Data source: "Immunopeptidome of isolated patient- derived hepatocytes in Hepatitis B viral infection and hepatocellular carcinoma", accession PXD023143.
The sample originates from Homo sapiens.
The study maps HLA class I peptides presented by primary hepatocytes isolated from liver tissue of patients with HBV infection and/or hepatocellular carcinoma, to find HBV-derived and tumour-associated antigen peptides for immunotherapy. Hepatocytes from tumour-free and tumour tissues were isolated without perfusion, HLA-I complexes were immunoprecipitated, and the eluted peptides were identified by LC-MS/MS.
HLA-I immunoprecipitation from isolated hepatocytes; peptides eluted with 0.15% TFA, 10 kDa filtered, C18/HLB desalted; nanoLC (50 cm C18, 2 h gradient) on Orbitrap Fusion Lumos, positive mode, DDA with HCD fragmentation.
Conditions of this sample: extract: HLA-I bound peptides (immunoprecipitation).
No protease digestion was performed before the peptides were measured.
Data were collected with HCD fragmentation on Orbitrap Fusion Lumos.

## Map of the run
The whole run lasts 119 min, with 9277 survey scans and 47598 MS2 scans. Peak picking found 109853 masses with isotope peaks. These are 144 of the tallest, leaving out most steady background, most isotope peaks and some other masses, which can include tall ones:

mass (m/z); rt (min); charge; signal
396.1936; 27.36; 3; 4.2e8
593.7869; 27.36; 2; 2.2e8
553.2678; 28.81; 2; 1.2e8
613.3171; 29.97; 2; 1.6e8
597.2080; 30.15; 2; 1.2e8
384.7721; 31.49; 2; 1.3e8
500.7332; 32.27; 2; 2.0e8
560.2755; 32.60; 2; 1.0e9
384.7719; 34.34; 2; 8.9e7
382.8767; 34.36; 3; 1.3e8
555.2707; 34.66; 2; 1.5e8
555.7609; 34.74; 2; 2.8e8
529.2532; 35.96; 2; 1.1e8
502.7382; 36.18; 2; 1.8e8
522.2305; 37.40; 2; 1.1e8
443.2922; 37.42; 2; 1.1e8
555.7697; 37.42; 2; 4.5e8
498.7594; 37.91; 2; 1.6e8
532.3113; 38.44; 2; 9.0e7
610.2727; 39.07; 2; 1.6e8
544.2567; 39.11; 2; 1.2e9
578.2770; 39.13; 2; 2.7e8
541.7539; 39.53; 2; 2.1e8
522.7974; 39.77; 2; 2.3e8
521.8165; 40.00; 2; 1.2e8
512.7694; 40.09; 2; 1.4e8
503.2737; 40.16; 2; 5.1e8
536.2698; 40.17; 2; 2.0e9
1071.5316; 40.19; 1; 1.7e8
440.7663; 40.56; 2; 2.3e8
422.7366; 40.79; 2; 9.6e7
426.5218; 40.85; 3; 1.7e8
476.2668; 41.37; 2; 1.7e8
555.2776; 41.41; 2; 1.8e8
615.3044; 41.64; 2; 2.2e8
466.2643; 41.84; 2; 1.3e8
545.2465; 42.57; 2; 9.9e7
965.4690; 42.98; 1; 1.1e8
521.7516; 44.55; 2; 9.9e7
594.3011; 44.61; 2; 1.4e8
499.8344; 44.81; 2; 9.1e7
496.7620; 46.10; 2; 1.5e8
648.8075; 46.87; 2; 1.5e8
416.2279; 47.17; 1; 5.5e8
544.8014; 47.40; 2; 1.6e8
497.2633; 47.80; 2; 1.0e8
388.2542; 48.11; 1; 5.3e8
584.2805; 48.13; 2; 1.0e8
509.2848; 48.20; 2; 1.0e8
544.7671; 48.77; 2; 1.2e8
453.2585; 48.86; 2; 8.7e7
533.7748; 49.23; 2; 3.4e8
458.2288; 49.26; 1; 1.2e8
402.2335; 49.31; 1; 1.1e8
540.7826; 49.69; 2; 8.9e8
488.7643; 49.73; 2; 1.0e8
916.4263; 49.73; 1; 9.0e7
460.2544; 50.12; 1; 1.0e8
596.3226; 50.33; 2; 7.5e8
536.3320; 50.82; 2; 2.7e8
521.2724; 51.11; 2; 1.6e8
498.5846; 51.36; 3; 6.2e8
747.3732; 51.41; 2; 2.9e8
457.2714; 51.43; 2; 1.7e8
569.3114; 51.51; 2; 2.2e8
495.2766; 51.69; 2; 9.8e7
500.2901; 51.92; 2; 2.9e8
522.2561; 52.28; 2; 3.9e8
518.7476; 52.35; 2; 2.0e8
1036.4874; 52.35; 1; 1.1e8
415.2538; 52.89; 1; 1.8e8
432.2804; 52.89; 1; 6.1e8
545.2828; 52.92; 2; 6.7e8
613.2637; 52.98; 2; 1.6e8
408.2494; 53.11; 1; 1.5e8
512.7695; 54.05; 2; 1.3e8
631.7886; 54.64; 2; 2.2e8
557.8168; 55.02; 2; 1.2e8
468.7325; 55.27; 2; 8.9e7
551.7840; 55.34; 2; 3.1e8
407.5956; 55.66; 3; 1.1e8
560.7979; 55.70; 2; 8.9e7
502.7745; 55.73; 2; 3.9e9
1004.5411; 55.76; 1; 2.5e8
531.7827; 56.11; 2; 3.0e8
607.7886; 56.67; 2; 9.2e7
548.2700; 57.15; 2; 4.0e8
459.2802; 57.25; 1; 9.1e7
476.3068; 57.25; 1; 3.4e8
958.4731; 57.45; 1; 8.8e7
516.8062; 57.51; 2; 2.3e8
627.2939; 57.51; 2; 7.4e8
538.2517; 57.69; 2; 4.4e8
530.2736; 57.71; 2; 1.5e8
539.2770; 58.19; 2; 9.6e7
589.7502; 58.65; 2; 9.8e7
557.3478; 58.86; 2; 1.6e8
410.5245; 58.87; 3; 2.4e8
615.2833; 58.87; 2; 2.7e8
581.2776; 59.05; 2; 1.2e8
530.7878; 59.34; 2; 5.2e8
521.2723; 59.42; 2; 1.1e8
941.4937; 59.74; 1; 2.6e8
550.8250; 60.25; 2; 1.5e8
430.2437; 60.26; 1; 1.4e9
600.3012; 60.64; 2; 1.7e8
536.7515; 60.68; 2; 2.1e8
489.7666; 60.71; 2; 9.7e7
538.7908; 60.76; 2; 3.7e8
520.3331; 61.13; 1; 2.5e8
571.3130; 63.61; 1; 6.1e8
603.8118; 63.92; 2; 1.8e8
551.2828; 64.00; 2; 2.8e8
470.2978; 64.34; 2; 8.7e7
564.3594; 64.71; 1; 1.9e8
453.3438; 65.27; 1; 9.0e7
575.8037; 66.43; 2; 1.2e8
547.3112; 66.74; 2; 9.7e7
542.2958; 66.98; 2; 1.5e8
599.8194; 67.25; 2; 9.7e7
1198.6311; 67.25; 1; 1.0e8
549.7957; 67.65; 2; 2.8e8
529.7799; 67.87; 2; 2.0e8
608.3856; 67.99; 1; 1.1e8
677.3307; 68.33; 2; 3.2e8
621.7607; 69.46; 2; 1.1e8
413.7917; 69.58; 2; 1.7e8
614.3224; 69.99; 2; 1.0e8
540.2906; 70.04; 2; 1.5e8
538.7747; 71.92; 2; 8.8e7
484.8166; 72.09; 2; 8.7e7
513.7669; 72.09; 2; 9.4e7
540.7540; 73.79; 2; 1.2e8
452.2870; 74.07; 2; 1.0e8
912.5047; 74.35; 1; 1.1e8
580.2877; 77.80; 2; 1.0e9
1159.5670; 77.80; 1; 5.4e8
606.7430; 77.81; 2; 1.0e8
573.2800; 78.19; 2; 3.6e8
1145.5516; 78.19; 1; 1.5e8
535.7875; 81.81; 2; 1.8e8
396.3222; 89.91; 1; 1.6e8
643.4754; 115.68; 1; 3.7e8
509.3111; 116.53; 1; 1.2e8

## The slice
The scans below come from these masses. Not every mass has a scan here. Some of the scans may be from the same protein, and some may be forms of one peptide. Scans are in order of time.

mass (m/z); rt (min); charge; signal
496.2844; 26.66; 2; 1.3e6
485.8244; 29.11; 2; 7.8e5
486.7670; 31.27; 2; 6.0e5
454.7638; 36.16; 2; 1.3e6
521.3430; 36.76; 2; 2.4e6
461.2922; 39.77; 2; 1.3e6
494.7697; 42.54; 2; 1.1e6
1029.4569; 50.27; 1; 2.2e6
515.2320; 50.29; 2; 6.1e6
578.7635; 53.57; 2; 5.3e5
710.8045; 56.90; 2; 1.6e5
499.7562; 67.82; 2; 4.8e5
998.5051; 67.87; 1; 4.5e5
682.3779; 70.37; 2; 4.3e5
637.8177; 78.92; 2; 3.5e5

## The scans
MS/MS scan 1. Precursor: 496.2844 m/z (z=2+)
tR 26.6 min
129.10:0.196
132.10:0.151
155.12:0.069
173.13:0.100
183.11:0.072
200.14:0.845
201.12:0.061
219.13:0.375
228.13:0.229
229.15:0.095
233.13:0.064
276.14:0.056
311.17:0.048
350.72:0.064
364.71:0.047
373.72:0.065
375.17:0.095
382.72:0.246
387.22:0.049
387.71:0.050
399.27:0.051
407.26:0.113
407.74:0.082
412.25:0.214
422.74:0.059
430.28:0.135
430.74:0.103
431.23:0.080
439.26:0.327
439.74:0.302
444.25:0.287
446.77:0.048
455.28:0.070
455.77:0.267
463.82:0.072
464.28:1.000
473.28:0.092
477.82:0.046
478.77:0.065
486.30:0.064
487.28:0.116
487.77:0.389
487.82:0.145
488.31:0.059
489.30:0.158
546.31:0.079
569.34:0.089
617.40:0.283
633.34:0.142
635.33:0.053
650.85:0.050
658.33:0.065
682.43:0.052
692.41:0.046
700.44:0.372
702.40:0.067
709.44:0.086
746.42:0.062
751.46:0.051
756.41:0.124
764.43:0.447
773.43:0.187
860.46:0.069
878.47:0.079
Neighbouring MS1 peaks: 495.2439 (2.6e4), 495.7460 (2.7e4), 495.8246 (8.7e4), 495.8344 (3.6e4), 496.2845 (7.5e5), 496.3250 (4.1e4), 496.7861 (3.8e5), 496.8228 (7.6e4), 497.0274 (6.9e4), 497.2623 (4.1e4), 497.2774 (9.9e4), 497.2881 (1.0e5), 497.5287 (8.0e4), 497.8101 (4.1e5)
Assignments: 132.10 y1, 200.14 a2, 201.12 y2-H2O, 219.13 y2, 228.13 b2, 276.14 M[Oxidation]K internal, 311.17 b3-CH4SO, 350.72 y7-CH4SO 2+, 373.72 y7-H2O 2+, 375.17 b3, 382.72 y7 2+, 387.22 b7 2+, 399.27 KKAA internal, 407.26 y8-CH4SO 2+, 430.74 b8 2+, 439.26 y8 2+, 464.28 precursor-CH4SO 2+, 487.28 precursor-H2O 2+, 487.77 precursor-NH3 2+, 489.30 y5, 617.40 y6, 700.44 y7-CH4SO, 702.40 b6, 709.44 b7-CH4SO, 746.42 y7-H2O, 756.41 b7-NH3, 764.43 y7, 773.43 b7, 860.46 b8
Candidates, best first:
* NLM[Oxidation]KKAASI: 0.99

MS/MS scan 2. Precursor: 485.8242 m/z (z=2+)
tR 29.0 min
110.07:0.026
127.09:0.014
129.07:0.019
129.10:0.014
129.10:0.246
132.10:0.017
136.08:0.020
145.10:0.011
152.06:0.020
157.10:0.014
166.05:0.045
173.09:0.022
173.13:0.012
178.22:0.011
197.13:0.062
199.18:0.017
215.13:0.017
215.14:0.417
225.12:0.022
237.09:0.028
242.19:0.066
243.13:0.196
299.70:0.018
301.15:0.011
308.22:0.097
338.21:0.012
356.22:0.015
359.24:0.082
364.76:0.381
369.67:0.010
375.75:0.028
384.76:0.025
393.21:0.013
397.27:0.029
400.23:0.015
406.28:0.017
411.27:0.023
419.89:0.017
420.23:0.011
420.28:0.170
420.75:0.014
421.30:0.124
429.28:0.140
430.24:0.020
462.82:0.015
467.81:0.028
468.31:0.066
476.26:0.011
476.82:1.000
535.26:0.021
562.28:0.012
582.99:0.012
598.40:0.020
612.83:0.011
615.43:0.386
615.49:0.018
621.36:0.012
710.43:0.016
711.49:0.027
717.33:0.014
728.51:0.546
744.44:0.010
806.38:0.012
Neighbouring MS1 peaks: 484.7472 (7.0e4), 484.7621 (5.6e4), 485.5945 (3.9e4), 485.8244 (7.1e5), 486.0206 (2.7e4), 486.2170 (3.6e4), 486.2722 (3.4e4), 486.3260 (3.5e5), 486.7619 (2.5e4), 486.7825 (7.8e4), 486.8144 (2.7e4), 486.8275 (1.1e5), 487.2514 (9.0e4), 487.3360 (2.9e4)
Assignments: 132.10 y1, 215.14 a2, 225.12 b2-H2O, 242.19 LK internal, 243.13 b2, 299.70 y5-NH3 2+, 308.22 y5 2+, 338.21 b3-H2O, 356.22 b3, 359.24 y3, 364.76 y6 2+, 375.75 b6-H2O 2+, 384.76 b6 2+, 411.27 b7-H2O 2+, 420.28 b7 2+, 421.30 y7 2+, 476.82 precursor-H2O 2+, 598.40 y5-NH3, 615.43 y5, 711.49 y6-NH3, 728.51 y6
Candidates, best first:
* EILKKRAL: 0.90

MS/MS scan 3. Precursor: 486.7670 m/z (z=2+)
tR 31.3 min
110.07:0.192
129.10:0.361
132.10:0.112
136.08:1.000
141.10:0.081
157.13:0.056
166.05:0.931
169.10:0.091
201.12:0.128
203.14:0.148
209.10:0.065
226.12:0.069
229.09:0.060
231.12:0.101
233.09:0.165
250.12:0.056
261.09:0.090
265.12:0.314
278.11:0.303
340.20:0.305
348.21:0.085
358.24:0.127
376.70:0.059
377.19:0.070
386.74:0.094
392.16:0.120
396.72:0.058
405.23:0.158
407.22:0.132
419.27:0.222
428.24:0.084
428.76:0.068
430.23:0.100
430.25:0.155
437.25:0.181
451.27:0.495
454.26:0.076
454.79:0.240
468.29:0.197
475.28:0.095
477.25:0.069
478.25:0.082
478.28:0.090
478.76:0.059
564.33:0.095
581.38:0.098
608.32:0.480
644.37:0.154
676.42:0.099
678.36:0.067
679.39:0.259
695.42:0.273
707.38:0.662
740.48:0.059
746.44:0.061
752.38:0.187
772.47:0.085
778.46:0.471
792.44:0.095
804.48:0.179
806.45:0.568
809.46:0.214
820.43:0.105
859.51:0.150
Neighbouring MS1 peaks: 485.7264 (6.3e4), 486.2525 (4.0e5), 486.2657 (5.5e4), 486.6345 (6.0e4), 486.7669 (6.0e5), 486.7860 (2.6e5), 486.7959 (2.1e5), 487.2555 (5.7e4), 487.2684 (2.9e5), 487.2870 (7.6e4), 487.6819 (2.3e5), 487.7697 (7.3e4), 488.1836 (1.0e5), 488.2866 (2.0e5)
Assignments: 110.07 Imm-H, 132.10 y1, 136.08 Imm-Y, 203.14 y2, 250.12 a2, 261.09 b2-NH3, 278.11 b2, 340.20 y3, 348.21 y6 2+, 376.70 b6-H2O 2+, 377.19 b6-NH3 2+, 392.16 b3, 396.72 y7-NH3 2+, 405.23 y7 2+, 451.27 y4-NH3, 468.29 y4, 581.38 y5, 695.42 y6, 752.38 b6-H2O, 792.44 y7-NH3, 809.46 y7
Candidates, best first:
* YNNIKHAL: 0.99

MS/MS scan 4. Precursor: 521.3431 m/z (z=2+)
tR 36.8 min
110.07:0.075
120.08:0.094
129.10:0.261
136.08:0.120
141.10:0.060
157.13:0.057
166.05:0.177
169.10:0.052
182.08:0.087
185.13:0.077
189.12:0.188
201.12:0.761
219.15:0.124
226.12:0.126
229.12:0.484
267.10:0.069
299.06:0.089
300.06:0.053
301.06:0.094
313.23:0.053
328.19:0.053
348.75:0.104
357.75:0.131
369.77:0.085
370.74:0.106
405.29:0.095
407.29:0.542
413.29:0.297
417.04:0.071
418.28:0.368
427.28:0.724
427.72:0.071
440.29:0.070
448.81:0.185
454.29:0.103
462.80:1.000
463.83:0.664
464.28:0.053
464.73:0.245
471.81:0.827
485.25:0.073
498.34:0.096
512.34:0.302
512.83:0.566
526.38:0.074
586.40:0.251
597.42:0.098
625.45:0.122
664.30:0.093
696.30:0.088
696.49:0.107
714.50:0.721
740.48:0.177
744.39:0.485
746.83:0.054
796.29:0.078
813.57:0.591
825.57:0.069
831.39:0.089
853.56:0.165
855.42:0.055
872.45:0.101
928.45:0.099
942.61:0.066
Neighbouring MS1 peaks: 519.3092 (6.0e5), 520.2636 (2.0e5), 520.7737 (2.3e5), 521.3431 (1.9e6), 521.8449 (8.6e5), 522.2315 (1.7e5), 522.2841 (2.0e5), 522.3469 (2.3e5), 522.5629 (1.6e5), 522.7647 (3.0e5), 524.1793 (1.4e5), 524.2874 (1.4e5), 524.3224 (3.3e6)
Assignments: 157.13 IA-CO internal, 185.13 IA internal, 189.12 y2, 201.12 a2, 229.12 b2, 328.19 b3, 357.75 y6 2+, 370.74 b6 2+, 407.29 y7 2+, 418.28 b7-H2O 2+, 427.28 b7 2+, 454.29 b8-NH3 2+, 462.80 b8 2+, 463.83 y8 2+, 512.34 precursor-H2O 2+, 512.83 precursor-NH3 2+, 526.38 KRKI internal, 586.40 y5, 714.50 y6, 740.48 b6, 813.57 y7, 825.57 a7, 853.56 b7
Candidates, best first:
* DLVKRKIAV: 0.99

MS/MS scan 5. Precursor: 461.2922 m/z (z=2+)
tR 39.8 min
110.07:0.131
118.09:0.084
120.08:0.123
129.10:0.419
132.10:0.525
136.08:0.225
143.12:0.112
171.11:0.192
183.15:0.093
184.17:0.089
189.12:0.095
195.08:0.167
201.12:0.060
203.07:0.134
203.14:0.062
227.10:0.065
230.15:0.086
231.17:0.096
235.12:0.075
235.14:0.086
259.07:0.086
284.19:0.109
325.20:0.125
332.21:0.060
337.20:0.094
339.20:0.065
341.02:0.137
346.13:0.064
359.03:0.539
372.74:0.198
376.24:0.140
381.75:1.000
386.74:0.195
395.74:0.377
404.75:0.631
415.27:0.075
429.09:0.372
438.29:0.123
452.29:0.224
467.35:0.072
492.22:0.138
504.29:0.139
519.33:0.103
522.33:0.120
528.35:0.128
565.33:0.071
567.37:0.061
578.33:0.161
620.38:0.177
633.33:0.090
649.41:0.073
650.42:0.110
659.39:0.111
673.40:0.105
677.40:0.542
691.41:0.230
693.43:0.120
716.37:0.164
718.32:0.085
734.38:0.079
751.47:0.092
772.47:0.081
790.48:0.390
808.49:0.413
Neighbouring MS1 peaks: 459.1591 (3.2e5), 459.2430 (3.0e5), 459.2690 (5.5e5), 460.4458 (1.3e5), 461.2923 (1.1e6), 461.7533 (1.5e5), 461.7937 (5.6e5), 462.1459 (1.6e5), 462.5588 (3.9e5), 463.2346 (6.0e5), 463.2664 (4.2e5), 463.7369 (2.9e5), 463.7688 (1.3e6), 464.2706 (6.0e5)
Assignments: 132.10 y1, 136.08 Imm-Y, 143.12 a2, 171.11 b2, 231.17 y2, 337.20 b6-H2O 2+, 376.24 y6 2+, 386.74 b7-H2O 2+, 395.74 b7 2+, 404.75 y7 2+, 415.27 GTKK internal, 452.29 precursor-H2O 2+, 519.33 KKYV internal, 522.33 y4, 528.35 b5, 650.42 y5, 673.40 b6-H2O, 691.41 b6, 751.47 y6, 772.47 b7-H2O, 790.48 b7, 808.49 y7
Candidates, best first:
* LGTKKYVL: 0.99

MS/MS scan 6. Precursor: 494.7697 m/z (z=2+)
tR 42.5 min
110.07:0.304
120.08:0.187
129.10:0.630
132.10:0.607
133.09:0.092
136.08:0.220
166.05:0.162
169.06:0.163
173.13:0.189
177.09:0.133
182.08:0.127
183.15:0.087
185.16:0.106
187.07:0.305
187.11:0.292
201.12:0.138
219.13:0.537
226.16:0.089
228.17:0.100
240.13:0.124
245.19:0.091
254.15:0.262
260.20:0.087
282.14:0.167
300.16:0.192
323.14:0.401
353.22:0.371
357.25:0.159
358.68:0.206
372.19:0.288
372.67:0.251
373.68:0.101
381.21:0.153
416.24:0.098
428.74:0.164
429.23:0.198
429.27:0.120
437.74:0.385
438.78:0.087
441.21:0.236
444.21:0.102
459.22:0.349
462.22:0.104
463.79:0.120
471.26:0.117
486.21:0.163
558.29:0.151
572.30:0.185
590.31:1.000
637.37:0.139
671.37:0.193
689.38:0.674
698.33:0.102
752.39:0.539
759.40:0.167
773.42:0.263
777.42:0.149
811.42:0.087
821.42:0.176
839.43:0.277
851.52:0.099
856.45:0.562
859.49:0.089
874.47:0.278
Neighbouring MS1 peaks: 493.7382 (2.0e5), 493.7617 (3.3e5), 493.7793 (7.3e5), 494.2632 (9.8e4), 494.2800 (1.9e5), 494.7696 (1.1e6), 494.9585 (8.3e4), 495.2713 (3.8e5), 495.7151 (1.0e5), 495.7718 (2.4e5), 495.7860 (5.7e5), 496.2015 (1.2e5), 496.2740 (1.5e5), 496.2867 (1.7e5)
Assignments: 132.10 y1, 169.06 b2-H2O, 187.07 b2, 201.12 y2-H2O, 219.13 y2, 282.14 b3-H2O, 300.16 b3, 372.19 KQD internal, 381.21 b4-H2O, 444.21 y4-H2O, 459.22 KQDS internal, 462.22 y4, 471.26 VKQD internal, 572.30 y5-H2O, 590.31 y5, 637.37 b6-H2O, 671.37 y6-H2O, 689.38 y6, 752.39 b7-H2O, 839.43 b8-H2O, 859.49 y8
Candidates, best first:
* EGIVKQDSL: 0.99

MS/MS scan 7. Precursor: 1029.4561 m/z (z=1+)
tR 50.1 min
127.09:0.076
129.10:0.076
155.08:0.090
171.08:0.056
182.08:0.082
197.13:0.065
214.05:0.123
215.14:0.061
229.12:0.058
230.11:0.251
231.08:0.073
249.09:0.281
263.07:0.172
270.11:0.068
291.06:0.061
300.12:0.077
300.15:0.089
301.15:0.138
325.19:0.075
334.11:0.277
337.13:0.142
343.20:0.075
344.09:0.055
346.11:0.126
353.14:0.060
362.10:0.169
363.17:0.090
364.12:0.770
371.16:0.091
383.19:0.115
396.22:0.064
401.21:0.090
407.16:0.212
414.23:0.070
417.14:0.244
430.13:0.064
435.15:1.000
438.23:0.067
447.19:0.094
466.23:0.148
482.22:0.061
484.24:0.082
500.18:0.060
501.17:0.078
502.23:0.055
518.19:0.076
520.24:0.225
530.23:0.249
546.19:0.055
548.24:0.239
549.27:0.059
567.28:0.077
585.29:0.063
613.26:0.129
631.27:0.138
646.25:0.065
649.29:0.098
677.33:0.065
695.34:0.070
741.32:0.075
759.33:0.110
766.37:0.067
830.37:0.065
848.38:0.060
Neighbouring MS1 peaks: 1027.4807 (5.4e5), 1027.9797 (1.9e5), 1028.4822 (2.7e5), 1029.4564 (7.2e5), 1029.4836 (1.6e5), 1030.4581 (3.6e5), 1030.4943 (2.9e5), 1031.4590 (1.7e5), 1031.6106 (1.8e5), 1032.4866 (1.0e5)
Assignments: 182.08 y1, 197.13 LT-H2O internal, 215.14 LT internal, 230.11 TQ internal, 249.09 b2, 263.07 M[Oxidation]D internal, 300.12 b3-CH4SO, 300.15 DAL internal, 301.15 TQA internal, 325.19 LTQ-H2O internal, 334.11 M[Oxidation]DA internal, 343.20 LTQ internal, 363.17 y3-H2O, 364.12 b3, 371.16 b4-CH4SO, 401.21 DALT internal, 407.16 a4, 414.23 ALTQ internal, 417.14 b4-H2O, 435.15 b4, 447.19 M[Oxidation]DAL internal, 482.22 y4, 484.24 b5-CH4SO, 520.24 a5, 530.23 b5-H2O, 548.24 b5, 585.29 b6-CH4SO, 631.27 b6-H2O, 649.29 b6, 759.33 b7-H2O, 830.37 b8-H2O, 848.38 b8
Candidates, best first:
* TM[Oxidation]DALTQAY: 0.99

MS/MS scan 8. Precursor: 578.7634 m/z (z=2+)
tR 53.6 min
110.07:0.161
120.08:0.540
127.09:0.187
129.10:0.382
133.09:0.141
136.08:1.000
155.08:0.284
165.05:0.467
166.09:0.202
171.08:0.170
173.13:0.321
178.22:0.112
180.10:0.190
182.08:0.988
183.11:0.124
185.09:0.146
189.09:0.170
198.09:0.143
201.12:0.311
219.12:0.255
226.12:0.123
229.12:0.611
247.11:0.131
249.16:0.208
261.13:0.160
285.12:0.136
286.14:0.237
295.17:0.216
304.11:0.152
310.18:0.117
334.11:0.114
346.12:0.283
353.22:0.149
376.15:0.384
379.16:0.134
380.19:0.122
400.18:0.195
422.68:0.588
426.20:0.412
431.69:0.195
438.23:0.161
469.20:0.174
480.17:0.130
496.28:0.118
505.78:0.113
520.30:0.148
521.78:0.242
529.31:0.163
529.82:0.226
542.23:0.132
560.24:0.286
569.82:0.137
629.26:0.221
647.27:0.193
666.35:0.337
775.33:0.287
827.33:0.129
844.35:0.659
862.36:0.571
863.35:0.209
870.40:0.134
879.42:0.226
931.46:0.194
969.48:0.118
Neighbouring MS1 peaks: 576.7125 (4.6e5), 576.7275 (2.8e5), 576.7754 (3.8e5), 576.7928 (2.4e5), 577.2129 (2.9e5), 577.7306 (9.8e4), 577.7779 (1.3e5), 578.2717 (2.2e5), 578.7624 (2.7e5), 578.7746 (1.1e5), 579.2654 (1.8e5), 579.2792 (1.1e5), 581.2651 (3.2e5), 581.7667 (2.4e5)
Assignments: 136.08 Imm-Y, 182.08 y1, 261.13 b2, 295.17 y2, 376.15 b3, 400.18 PSSQ internal, 542.23 b5-H2O, 560.24 b5, 629.26 b6-H2O, 647.27 b6, 775.33 b7, 844.35 b8-H2O, 862.36 b8
Candidates, best first:
* LM[Oxidation]DPSSQSLY: 0.99

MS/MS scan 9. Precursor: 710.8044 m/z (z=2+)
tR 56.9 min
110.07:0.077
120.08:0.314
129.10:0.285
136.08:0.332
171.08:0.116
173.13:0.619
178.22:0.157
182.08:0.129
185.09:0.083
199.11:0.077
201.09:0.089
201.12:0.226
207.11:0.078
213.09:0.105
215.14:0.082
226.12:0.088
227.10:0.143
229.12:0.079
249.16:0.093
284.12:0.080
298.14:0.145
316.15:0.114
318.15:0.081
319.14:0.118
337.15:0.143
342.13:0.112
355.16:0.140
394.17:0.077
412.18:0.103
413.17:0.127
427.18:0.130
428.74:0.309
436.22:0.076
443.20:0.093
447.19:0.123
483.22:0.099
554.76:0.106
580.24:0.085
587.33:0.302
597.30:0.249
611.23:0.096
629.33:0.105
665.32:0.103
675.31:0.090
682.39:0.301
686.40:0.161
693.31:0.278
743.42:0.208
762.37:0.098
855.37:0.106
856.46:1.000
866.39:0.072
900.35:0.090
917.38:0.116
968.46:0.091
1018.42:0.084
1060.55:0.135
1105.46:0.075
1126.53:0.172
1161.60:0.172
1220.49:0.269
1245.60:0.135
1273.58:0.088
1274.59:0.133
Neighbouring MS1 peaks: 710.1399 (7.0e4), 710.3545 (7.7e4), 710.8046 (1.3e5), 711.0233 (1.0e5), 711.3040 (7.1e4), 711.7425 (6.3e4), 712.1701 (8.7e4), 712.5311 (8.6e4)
Assignments: 110.07 Imm-H, 120.08 Imm-F, 136.08 Imm-Y, 173.13 a2, 182.08 y1, 201.12 b2, 298.14 b3-H2O, 316.15 b3, 319.14 y2, 900.35 y7-NH3, 917.38 y7, 1018.42 y8, 1105.46 y9, 1220.49 y10
Candidates, best first:
* SIDSTSSYFNHY: 0.99

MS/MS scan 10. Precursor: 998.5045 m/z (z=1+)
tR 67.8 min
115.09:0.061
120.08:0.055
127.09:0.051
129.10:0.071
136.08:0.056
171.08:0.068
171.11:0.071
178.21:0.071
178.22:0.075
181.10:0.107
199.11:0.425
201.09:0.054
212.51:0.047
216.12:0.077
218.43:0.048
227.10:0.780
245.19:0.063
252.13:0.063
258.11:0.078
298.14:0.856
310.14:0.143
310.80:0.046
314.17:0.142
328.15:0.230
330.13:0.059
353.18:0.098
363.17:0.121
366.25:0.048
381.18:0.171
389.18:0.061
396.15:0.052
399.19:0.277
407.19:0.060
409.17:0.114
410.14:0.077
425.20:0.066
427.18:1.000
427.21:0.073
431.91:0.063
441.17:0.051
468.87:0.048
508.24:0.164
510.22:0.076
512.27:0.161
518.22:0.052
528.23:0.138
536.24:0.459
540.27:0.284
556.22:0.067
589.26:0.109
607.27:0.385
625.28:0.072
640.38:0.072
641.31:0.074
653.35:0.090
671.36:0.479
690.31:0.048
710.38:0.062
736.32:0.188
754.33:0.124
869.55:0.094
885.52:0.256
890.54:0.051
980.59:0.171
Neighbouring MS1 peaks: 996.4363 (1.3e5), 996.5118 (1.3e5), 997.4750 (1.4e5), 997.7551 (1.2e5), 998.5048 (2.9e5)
Assignments: 199.11 a2, 227.10 b2, 245.19 y2, 298.14 PEA internal, 314.17 AEL internal, 328.15 b3, 330.13 EAE internal, 399.19 TPEA internal, 407.19 b4-H2O, 425.20 b4, 427.18 PEAE internal, 536.24 b5-H2O, 540.27 PEAEL internal, 607.27 b6-H2O, 625.28 b6, 653.35 y6-H2O, 671.36 y6, 736.32 b7-H2O, 754.33 b7
Candidates, best first:
* EPTPEAELL: 0.99

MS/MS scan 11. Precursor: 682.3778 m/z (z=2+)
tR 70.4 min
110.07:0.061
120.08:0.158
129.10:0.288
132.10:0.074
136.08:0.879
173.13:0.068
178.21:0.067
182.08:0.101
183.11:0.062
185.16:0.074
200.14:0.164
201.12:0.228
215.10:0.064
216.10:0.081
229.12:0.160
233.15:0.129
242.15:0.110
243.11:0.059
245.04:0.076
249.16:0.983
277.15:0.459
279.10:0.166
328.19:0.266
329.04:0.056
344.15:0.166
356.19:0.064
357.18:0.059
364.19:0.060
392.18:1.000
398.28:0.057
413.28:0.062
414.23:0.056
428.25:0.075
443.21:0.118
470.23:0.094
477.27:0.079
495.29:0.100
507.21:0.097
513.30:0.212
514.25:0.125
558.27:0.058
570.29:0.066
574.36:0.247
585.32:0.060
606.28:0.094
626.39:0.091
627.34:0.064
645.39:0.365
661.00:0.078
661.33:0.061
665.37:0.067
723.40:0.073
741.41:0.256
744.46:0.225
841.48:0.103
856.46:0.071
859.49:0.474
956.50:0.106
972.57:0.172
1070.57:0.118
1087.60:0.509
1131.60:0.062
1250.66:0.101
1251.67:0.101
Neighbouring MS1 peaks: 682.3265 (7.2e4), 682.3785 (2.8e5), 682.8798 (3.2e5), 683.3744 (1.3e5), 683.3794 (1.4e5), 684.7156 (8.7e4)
Assignments: 132.10 y1, 136.08 Imm-Y, 200.14 AK internal, 201.12 DI-CO internal, 215.10 DV internal, 216.10 NT internal, 229.12 DI internal, 233.15 y2, 249.16 a2, 277.15 b2, 279.10 YD internal, 328.19 IDV internal, 344.15 DID internal, 364.19 a3, 392.18 b3, 398.28 VAKV internal, 414.23 DVAK internal, 428.25 y4-H2O, 443.21 DIDV internal, 507.21 YDID internal, 574.36 y5, 645.39 y6, 744.46 y7, 841.48 y8-H2O, 859.49 y8, 972.57 y9, 1070.57 y10-NH3, 1087.60 y10, 1131.60 b10, 1250.66 y11, 1251.67 y11 isotope
Candidates, best first:
* LYDIDVAKVNTL: 0.99

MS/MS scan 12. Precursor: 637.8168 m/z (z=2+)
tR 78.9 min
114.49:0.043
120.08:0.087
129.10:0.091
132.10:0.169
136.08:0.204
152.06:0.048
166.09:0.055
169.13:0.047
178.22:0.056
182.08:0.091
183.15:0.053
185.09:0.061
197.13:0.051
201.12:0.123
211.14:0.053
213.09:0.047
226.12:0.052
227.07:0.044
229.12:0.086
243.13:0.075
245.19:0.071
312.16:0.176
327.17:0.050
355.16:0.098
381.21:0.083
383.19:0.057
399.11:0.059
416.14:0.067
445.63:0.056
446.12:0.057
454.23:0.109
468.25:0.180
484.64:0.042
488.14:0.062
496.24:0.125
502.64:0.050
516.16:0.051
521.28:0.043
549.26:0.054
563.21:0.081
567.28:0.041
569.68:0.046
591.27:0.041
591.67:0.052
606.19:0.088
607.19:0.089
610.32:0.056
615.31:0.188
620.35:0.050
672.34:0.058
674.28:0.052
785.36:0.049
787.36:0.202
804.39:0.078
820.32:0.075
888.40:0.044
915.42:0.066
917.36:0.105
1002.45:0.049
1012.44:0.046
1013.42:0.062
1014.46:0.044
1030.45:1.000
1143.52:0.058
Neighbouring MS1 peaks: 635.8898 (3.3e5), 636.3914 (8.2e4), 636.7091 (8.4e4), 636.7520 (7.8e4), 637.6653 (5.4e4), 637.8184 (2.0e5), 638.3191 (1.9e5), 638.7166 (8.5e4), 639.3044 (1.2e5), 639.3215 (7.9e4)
Assignments: 120.08 Imm-F, 132.10 y1, 183.15 a2, 211.14 b2, 245.19 y2, 355.16 PQE internal, 416.14 GDQD internal, 468.25 b4, 615.31 b5, 672.34 b6, 674.28 PQEFGD internal, 787.36 b7, 915.42 b8, 1002.45 a9, 1012.44 b9-H2O, 1013.42 b9-NH3, 1030.45 b9, 1143.52 b10
Candidates, best first:
* LPQEFGDQDIL: 0.60
* LPQEFGDQDLL: 0.35

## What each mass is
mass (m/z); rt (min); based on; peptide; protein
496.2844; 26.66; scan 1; NLM[Oxidation]KKAASI; SUPT16H
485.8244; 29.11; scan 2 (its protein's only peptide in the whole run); EILKKRAL; BPTF (rests on one peptide)
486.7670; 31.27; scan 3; YNNIKHAL; SUPT16H
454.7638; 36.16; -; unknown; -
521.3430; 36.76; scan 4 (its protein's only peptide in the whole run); DLVKRKIAV; CNTLN (rests on one peptide)
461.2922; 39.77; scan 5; LGTKKYVL; FAR1
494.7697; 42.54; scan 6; EGIVKQDSL; SUPT16H
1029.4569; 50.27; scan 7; TM[Oxidation]DALTQAY; CELF2
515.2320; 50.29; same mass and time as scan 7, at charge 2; TM[Oxidation]DALTQAY; CELF2
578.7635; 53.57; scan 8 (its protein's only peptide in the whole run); LM[Oxidation]DPSSQSLY; MYO15B (rests on one peptide)
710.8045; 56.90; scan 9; SIDSTSSYFNHY; PLD1
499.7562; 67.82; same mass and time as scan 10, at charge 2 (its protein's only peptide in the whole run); EPTPEAELL; HEXIM1 (rests on one peptide)
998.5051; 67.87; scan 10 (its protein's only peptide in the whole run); EPTPEAELL; HEXIM1 (rests on one peptide)
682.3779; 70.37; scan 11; LYDIDVAKVNTL; RPL23A
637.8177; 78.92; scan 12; LPQEFGDQDIL (I or L uncertain); CELF2 (or a close relative)

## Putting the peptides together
- Scans 1, 3 and 6: 3 peptides of FACT complex subunit SPT16 (SUPT16H, Q9Y5B9). These scans cover residues 181-189, 643-651 and 701-708 of its 1047 residues.
- Scans 7 and 12: 2 peptides of CUGBP Elav-like family member 2 (CELF2, O95319). These scans cover residues 379-387 and 430-440 of its 508 residues. 1 of the peptides could also come from a close relative.